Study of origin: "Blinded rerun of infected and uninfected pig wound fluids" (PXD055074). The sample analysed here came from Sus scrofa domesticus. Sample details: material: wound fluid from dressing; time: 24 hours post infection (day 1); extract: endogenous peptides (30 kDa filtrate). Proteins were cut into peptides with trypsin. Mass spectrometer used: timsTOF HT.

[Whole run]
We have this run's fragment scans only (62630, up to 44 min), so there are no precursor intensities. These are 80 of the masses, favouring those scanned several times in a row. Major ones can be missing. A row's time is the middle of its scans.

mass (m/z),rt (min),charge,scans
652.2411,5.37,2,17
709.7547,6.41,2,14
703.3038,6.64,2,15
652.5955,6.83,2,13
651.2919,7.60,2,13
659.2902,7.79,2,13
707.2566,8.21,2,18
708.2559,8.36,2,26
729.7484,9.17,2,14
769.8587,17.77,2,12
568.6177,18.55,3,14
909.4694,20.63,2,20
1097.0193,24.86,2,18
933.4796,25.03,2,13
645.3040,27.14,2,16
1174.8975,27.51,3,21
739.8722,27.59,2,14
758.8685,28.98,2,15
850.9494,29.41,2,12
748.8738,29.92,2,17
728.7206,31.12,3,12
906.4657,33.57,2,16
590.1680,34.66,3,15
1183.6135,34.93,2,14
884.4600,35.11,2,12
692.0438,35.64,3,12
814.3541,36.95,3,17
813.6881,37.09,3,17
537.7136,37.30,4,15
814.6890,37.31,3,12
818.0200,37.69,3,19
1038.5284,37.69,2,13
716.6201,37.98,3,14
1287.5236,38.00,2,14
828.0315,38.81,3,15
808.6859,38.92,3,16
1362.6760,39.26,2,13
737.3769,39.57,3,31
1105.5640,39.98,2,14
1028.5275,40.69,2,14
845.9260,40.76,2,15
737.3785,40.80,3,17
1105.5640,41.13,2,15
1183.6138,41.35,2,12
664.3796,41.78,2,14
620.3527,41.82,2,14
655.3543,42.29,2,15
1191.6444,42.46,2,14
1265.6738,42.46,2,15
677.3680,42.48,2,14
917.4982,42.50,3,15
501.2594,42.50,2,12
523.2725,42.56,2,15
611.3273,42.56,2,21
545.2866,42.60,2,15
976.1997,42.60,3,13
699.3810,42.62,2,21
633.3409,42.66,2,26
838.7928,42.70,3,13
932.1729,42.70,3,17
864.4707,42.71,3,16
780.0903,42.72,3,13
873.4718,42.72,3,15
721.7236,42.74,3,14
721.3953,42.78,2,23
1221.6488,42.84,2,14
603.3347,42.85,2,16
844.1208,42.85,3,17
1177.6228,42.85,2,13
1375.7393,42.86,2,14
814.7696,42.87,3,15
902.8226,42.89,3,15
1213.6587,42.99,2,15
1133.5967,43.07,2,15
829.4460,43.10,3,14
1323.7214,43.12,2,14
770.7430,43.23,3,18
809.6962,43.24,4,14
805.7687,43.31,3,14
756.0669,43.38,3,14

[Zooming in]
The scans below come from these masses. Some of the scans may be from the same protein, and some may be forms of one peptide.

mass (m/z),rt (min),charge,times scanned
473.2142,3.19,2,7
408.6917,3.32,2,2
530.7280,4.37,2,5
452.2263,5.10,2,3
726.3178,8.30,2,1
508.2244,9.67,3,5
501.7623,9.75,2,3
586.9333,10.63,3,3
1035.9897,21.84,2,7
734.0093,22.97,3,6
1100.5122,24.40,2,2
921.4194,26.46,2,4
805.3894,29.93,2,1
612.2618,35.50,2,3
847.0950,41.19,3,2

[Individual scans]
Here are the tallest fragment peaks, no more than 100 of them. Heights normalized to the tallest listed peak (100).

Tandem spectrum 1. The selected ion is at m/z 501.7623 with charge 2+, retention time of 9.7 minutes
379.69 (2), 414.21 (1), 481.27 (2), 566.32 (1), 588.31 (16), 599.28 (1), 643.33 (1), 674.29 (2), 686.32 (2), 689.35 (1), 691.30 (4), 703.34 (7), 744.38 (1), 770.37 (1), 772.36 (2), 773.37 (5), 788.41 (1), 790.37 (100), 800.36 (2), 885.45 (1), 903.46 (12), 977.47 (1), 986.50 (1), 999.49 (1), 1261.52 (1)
Ion assignments:
mz,ion
588.31,y5
703.34,y6 +D
790.37,y7 +S
903.46,y8 +I
885.45,b8
686.32,y6-17
772.36,y7-18
Peptide matches:
1) VISDARENV	confident, 99%

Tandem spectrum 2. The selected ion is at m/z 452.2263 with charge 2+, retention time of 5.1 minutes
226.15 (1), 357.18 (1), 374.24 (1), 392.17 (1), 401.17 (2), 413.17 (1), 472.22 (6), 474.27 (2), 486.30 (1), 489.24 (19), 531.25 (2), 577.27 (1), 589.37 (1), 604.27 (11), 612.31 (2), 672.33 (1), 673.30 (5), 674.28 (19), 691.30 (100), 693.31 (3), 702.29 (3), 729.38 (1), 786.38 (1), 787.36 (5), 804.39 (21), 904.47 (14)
Relative to scan 1, the neutral mass is about 99.07 Da lighter. Moved by the same mass: that scan's y5 to 489.24 (y4 here), y6 to 604.27 (y5 here), y7 to 691.30 (y6 here), y8 to 804.39 (y7 here).
Ion assignments:
mz,ion
489.24,y4
604.27,y5 +D
691.30,y6 +S
804.39,y7 +I
401.17,y3-17
472.22,y4-17
673.30,y6-18
674.28,y6-17
786.38,y7-18
787.36,y7-17
Peptide matches:
1) VISDAREN	confident, 99%

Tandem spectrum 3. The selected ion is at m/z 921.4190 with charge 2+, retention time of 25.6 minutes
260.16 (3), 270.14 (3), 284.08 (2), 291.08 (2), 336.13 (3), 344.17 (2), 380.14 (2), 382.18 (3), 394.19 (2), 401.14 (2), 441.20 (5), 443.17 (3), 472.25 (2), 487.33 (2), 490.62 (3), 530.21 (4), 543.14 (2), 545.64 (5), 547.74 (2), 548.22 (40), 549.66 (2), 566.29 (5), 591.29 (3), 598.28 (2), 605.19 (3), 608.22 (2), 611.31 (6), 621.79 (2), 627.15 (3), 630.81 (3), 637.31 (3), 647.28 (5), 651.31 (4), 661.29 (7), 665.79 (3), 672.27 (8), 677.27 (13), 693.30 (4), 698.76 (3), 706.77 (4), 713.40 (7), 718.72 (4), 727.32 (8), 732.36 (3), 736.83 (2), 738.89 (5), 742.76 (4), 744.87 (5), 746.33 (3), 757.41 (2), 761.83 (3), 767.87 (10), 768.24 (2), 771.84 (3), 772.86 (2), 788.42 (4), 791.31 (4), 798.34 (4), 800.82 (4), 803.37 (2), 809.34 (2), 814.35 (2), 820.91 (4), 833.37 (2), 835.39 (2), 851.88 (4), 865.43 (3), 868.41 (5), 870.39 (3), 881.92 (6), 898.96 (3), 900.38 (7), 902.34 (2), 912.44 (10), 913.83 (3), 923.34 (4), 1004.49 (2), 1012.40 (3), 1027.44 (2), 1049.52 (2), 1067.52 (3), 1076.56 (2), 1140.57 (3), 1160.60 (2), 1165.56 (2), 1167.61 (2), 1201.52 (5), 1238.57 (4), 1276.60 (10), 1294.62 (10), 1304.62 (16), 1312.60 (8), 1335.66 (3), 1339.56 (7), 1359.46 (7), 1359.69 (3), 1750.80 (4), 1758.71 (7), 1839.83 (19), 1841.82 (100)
Ion assignments:
mz,ion
548.22,y5
647.28,y6 +V
566.29,b5
637.31,b6 +A
865.43,b8 +DL
1294.62,b12
530.21,y5-18
1276.60,b12-18
1841.82,precursor
Peptide matches:
1) EEIPPADLSDQVPDTES	leaning, 75%
2) anything else	doubtful, 25%

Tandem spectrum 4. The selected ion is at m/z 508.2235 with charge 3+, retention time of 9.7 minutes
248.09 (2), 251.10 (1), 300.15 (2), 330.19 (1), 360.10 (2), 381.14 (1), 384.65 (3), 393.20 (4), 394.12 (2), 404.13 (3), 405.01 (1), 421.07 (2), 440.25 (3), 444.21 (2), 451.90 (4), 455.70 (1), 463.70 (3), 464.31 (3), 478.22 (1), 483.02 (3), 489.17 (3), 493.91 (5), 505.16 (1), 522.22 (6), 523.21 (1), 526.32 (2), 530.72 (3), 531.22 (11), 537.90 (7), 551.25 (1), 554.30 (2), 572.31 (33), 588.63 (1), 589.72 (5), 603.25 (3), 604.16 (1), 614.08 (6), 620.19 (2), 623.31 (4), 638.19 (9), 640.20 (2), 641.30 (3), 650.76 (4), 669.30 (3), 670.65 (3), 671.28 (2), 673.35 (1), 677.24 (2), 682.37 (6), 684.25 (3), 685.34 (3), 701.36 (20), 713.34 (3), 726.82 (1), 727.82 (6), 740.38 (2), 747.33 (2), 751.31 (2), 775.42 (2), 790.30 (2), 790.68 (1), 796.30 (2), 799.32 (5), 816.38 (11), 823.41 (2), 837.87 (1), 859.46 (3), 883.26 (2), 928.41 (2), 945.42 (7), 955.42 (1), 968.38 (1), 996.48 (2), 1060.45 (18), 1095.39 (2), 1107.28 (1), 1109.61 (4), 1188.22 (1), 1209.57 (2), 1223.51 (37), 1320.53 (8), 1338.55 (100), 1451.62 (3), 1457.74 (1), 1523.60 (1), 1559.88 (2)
Ion assignments:
mz,ion
572.31,y5
701.36,y6 +E
816.38,y7 +D
945.42,y8 +E
1060.45,y9 +D
1223.51,y10 +Y
1338.55,y11 +D
1451.62,y12 +I
300.15,b3 +AID
440.25,y4-17
554.30,y5-18
928.41,y8-17
522.22,y9-17^2
603.25,y10-18^2
1320.53,y11-18
360.10,internal-DED
Peptide matches:
1) AIDYDEDEDGRPK	confident, 99%

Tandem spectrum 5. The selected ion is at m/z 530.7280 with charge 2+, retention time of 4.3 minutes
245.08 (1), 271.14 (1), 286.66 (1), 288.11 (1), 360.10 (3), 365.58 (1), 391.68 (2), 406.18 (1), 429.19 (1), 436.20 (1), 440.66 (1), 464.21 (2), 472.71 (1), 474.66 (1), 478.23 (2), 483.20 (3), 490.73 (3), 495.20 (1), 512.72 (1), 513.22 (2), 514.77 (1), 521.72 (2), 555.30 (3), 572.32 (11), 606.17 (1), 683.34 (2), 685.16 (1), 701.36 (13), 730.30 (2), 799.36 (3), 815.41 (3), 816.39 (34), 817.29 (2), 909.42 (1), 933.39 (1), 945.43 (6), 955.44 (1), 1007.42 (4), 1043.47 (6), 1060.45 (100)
Relative to scan 4, this peptide measures about 462.21 Da lighter. The peaks in common include that scan's y5, y6, y7 and y8.
Ion assignments:
mz,ion
572.32,y5
286.66,y5^2
701.36,y6 +E
816.39,y7 +D
945.43,y8 +E
245.08,b2 +DE
817.29,b7
683.34,y6-18
799.36,y7-17
464.21,y8-18^2
521.72,precursor-18^2
1060.45,precursor
Peptide matches:
1) DEDEDGRPK	confident, 99%

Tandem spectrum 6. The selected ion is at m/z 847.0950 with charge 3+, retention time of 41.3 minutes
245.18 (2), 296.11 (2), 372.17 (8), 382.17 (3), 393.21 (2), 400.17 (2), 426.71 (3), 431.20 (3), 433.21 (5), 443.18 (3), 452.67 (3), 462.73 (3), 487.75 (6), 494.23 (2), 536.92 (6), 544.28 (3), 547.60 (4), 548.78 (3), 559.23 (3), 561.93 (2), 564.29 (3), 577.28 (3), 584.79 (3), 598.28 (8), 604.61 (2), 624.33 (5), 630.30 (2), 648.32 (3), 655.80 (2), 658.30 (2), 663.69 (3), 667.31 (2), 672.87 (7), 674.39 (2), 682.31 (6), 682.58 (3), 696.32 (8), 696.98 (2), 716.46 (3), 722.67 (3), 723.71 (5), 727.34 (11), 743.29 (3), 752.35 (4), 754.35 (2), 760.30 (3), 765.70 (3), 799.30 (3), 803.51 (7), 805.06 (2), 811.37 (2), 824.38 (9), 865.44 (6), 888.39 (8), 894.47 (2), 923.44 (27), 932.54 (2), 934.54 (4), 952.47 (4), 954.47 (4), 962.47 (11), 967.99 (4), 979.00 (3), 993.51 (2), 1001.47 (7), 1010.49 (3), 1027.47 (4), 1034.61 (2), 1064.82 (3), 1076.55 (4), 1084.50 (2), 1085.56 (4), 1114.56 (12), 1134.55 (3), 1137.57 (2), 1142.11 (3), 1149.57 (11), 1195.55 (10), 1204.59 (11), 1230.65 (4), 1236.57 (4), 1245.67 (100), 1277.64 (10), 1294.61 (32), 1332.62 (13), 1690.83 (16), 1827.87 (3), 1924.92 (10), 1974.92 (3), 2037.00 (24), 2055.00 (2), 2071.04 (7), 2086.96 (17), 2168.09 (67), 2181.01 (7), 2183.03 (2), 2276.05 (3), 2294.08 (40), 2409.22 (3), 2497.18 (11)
Ion assignments:
mz,ion
716.46,y6
932.54,y8 +ES
1245.67,y11 +PDT
672.87,y12^2 +V
894.47,y16^2
2071.04,y19 +PAD
2168.09,y20 +P
752.35,b7
865.44,b8 +L
952.47,b9 +S
1195.55,b11 +DQ
1294.61,b12 +V
1204.59,b22^2
979.00,y18-17^2
443.18,internal-PDTE
Peptide matches:
1) EEIPPADLSDQVPDTESETKILL	confident, 99%

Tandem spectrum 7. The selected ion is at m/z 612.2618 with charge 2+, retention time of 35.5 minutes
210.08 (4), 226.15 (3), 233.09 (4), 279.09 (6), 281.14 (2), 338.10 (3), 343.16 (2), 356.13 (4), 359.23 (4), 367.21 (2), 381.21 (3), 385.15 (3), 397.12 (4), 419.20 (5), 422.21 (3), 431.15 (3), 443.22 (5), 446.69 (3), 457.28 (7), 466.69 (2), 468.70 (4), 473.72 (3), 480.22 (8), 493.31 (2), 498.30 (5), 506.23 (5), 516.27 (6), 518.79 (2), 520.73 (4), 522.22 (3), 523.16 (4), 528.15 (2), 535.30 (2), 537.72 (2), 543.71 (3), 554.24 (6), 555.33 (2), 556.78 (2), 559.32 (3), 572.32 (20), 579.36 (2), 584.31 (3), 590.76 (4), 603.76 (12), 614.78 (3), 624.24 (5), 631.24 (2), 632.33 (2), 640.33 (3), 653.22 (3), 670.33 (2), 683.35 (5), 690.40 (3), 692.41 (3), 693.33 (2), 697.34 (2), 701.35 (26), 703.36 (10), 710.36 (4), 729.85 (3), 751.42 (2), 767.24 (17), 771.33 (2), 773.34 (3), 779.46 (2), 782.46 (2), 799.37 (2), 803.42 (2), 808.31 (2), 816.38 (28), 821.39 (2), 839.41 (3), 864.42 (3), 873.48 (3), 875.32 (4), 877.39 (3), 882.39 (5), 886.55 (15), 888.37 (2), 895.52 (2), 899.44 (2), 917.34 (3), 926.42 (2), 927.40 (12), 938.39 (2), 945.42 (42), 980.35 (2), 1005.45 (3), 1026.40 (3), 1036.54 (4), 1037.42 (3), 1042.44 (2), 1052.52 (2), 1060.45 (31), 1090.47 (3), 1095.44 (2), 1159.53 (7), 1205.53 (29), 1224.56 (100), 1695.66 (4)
Against scan 5, this peptide measures about 163.07 Da heavier. The peaks in common include that scan's y5, y6, y7 and y8. Moved by the same mass: that scan's b7 to 980.35 (b8 here).
Ion assignments:
mz,ion
572.32,y5
701.35,y6 +E
816.38,y7 +D
945.42,y8 +E
1060.45,y9 +D
523.16,b4
767.24,b6 +ED
980.35,b8 +GR
683.35,y6-18
799.37,y7-17
927.40,y8-18
1042.44,y9-18
522.22,y9-17^2
Peptide matches:
1) YDEDEDGRPK	confident, 99%

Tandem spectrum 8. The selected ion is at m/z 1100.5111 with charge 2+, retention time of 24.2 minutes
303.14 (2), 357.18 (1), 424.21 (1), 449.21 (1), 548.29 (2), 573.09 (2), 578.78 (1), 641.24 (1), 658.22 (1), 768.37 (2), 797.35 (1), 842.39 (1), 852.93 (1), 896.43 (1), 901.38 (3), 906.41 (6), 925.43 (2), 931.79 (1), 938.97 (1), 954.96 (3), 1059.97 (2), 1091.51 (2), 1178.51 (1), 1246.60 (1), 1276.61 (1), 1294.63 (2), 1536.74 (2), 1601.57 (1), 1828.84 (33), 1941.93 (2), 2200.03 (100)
Relative to scan 6, this peptide measures about 339.26 Da lighter. The peaks in common include that scan's b12. Moved by the same mass: that scan's y11 to 906.41 (y8 here), y20 to 1828.84 (y17 here).
Ion assignments:
mz,ion
906.41,y8
1828.84,y17
1941.93,y18 +I
1294.63,b12
1178.51,b11-17
1276.61,b12-18
1091.51,precursor-18^2
2200.03,precursor
Peptide matches:
1) EEIPPADLSDQVPDTESETK	tentative, 60%
2) anything else	tentative, 40%

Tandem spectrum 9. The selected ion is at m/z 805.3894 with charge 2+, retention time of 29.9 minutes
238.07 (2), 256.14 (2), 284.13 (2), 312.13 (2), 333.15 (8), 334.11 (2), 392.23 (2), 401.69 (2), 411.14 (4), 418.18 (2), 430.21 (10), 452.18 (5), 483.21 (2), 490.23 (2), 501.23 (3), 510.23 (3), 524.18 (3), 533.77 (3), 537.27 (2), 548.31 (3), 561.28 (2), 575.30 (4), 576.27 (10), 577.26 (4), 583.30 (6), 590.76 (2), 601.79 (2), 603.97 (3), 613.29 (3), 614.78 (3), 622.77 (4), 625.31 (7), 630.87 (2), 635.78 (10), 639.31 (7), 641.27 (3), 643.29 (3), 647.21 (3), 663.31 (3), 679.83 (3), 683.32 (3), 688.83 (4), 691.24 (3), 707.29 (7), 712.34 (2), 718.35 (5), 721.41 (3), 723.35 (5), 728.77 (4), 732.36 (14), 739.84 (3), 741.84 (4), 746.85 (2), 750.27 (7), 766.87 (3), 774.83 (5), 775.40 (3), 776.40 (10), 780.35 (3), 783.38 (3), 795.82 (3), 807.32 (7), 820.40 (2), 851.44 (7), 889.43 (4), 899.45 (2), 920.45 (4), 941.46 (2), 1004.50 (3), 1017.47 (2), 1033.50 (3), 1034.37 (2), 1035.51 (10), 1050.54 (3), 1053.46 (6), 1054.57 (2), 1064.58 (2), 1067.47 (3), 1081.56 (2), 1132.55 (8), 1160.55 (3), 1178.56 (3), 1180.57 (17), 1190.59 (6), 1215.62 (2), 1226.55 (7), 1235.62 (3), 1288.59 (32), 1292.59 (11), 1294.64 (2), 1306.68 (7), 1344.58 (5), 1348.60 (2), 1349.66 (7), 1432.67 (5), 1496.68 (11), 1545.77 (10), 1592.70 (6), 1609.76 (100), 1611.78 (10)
Ion assignments:
mz,ion
333.15,y2 +WQ
430.21,y3 +P
920.45,y8
1035.51,y9 +D
1235.62,y11 +SL
1349.66,y13 +GG
1496.68,y14 +M(ox)
575.30,b6
889.43,b9 +DAK
1033.50,b11 +GS
1180.57,b12 +F
639.31,b13^2 +P
732.36,b14^2 +W
1017.47,y9-18
739.84,y14-18^2
723.35,b14-18^2
1609.76,precursor
Peptide matches:
1) IM(ox)GGSLDAKGSFPWQ	confident, 99%

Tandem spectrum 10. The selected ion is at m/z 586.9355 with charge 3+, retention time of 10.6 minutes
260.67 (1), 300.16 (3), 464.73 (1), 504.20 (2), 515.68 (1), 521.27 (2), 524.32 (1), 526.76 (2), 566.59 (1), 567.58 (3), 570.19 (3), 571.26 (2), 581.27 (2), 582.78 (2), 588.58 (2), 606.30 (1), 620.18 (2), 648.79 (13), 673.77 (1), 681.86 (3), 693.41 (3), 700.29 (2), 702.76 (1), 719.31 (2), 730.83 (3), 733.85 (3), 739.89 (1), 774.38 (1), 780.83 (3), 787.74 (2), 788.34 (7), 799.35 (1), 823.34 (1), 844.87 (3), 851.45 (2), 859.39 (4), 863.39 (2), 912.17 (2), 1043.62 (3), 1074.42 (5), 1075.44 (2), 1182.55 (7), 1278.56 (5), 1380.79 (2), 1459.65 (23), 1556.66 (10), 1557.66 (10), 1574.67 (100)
Ion assignments:
mz,ion
693.41,y6
526.76,y9^2 +DED
648.79,y11^2 +DE
1459.65,y12 +Y
1574.67,y13 +D
300.16,b3 +AID
582.78,y10-17^2
1278.56,y11-18
1556.66,y13-18
1557.66,y13-17
Peptide matches:
1) AIDYDEDEDGRPKVH	tentative, 45%
2) anything else	tentative, 55%

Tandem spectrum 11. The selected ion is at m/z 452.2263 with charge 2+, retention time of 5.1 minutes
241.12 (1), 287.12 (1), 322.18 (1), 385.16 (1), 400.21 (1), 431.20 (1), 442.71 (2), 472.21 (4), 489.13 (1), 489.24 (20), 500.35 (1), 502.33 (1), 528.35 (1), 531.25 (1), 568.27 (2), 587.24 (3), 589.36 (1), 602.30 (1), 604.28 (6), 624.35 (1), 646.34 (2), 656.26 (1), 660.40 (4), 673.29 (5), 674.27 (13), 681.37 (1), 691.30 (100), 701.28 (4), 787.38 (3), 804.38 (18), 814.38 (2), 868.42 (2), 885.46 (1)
Same precursor as scan 2 and at about the same time. Shared peaks include scan 2's y4, y5, y6 and y7.
Ion assignments:
mz,ion
489.24,y4
604.28,y5 +D
691.30,y6 +S
804.38,y7 +I
472.21,y4-17
587.24,y5-17
673.29,y6-18
674.27,y6-17
624.35,b6-18
Peptide matches:
1) VISDAREN	confident, 99%

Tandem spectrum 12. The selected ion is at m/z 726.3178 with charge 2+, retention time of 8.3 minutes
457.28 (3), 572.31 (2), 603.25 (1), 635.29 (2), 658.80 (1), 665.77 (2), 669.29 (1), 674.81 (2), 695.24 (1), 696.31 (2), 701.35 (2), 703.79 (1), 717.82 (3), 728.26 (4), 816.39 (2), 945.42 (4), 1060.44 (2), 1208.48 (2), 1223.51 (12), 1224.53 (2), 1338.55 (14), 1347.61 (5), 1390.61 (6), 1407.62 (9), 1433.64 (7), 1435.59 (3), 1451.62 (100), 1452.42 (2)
Against scan 4, the neutral mass is about 71.03 Da lighter. Recurring here: scan 4's y5, y6, y7, y8, y9, y10 and y11.
Ion assignments:
mz,ion
457.28,y4
572.31,y5 +D
701.35,y6 +E
816.39,y7 +D
945.42,y8 +E
1060.44,y9 +D
1223.51,y10 +Y
1338.55,y11 +D
1208.48,b10
603.25,y10-18^2
1451.62,precursor
Peptide matches:
1) IDYDEDEDGRPK	confident, 99%

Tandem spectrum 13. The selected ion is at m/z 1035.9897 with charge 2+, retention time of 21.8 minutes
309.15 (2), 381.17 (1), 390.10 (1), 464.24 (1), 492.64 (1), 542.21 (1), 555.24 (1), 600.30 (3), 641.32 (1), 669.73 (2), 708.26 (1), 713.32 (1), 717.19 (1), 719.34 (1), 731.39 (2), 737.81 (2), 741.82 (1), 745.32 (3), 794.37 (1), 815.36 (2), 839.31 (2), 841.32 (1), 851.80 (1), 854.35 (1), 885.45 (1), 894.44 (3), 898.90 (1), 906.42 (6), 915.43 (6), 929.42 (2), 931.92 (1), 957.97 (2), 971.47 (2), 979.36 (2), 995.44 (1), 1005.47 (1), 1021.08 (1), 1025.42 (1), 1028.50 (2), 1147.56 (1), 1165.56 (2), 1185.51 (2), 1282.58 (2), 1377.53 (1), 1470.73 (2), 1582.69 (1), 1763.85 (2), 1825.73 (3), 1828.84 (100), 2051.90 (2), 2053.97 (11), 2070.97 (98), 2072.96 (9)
Ion assignments:
mz,ion
464.24,y4
906.42,y8
1005.47,y9 +V
1828.84,y17
971.47,y18^2 +I
1165.56,b11
1147.56,b11-18
2070.97,precursor
Peptide matches:
1) EIPPADLSDQVPDTESETK	leaning, 65%
2) anything else	doubtful, 35%

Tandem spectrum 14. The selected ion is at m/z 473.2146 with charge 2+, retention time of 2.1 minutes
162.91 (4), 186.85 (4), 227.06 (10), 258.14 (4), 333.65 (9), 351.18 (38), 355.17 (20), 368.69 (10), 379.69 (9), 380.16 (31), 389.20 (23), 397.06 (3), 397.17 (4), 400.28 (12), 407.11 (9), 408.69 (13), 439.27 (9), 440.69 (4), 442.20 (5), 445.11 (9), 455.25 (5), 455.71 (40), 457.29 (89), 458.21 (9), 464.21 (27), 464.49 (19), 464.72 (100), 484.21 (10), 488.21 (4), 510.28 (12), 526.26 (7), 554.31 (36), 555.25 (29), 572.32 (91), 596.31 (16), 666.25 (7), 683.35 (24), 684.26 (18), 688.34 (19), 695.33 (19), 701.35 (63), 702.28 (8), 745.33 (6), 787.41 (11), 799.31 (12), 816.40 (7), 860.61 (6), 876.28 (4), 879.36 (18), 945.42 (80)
Against scan 5, this peptide measures about 115.03 Da lighter. The peaks in common include scan 5's y5, y6 and y7. Shifted by that mass: that scan's b7 to 702.28 (b6 here).
Ion assignments:
mz,ion
457.29,y4
572.32,y5 +D
701.35,y6 +E
351.18,y6^2
816.40,y7 +D
408.69,y7^2
702.28,b6
799.31,b7 +P
554.31,y5-18
683.35,y6-18
684.26,b6-18
464.21,precursor-18^2
Peptide matches:
1) EDEDGRPK	confident, 99%

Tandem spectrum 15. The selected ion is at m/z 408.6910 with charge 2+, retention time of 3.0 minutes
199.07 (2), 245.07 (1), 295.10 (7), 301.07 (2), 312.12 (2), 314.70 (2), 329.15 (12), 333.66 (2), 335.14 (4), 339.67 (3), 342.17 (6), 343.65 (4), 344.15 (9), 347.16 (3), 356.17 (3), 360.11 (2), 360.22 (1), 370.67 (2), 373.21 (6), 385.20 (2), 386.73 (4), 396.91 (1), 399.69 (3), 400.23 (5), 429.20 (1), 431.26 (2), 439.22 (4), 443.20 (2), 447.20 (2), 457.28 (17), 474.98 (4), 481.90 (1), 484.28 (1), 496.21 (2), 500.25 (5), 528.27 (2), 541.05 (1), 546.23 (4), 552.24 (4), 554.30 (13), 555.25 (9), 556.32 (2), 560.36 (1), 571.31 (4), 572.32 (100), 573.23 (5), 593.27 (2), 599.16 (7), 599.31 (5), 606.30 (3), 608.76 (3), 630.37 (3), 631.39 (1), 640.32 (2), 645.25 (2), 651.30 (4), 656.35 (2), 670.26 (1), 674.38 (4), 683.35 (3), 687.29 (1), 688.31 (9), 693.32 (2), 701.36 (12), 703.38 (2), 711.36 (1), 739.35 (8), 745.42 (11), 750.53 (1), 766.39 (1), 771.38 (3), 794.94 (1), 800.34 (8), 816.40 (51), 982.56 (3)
Compared with scan 14, the neutral mass is about 129.05 Da lighter. Recurring here: that scan's y4, y5 and y6. Moved by the same mass: that scan's b6 to 573.23 (b5 here).
Ion assignments:
mz,ion
457.28,y4
572.32,y5 +D
701.36,y6 +E
245.07,b2 +DE
360.11,b3 +D
573.23,b5 +GR
554.30,y5-18
683.35,y6-18
342.17,y6-18^2
399.69,precursor-18^2
Peptide matches:
1) DEDGRPK	leaning, 80%
2) anything else	doubtful, 20%

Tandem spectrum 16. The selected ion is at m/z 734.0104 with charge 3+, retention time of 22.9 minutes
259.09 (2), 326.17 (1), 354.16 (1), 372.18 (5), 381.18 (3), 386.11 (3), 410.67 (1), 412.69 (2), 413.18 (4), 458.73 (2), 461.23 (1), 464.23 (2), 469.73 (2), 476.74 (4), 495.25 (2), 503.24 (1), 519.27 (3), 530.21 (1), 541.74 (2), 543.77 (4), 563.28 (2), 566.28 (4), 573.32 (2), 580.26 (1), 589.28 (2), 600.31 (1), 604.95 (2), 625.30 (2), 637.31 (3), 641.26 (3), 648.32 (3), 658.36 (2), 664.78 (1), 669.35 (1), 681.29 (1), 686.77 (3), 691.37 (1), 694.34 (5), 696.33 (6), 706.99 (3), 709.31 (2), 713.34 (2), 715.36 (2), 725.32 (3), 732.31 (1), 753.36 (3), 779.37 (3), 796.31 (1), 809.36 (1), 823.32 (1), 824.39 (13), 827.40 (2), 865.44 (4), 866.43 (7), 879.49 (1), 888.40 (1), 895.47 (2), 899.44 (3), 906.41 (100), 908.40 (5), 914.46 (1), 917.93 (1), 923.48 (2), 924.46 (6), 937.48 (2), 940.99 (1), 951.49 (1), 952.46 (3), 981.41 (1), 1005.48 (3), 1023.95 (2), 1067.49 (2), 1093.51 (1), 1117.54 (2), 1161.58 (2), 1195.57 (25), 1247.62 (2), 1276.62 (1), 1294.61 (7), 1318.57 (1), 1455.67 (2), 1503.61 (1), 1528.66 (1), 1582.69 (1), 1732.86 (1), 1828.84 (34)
Relative to scan 6, this peptide measures about 339.25 Da lighter. Shared peaks include that scan's b8, b9, b11 and b12. Moved by the same mass, divided by the ion's charge: that scan's y11 to 906.41 (y8 here), y12^2 to 503.24 (y9^2 here), y20 to 1828.84 (y17 here).
Ion assignments:
mz,ion
464.23,y4
809.36,y7 +DTE
906.41,y8 +P
1005.48,y9 +V
503.24,y9^2
1828.84,y17
372.18,b3 +EEI
566.28,b5 +PP
637.31,b6 +A
865.44,b8 +DL
952.46,b9 +S
1067.49,b10 +D
1195.57,b11 +Q
1294.61,b12 +V
888.40,y8-18
1318.57,y12-17
354.16,b3-18
1276.62,b12-18
924.46,a9
530.21,internal-PDTES
Peptide matches:
1) EEIPPADLSDQVPDTESETK	confident, 99%

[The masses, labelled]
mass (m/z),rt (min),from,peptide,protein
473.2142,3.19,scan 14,EDEDGRPK,FGB
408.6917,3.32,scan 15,DEDGRPK (uncertain),"FGB, if the peptide is right"
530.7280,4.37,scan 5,DEDEDGRPK,FGB
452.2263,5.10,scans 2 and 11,VISDAREN,SAA2
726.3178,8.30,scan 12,IDYDEDEDGRPK,FGB
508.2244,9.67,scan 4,AIDYDEDEDGRPK,FGB
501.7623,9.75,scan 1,VISDARENV,SAA2
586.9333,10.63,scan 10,AIDYDEDEDGRPKVH (only a guess),"FGB, if the peptide is right"
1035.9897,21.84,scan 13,EIPPADLSDQVPDTESETK (uncertain),"C3, if the peptide is right"
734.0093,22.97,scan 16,EEIPPADLSDQVPDTESETK,C3
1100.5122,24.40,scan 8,EEIPPADLSDQVPDTESETK (uncertain),"C3, if the peptide is right"
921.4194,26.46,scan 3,EEIPPADLSDQVPDTES (uncertain),"C3, if the peptide is right"
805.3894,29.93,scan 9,IM(ox)GGSLDAKGSFPWQ,HP
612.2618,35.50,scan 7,YDEDEDGRPK,FGB
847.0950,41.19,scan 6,EEIPPADLSDQVPDTESETKILL,C3

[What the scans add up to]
- Scans 1, 2 and 11: 2 peptides of Serum amyloid A-2 protein (SAA2, P0DSO0). These scans cover residues 74-82 of its 129 residues.
- Scans 4, 5, 7, 12 and 14: 5 peptides of Fibrinogen beta chain (FGB, P14477). These scans cover residues 1-13 of its 19 residues. Scans 10 and 15 may belong here too.
- Scans 6 and 16: 2 peptides of Complement C3 (C3, P01025). These scans cover residues 958-980 of its 1661 residues. Scans 3, 8 and 13 may belong here too.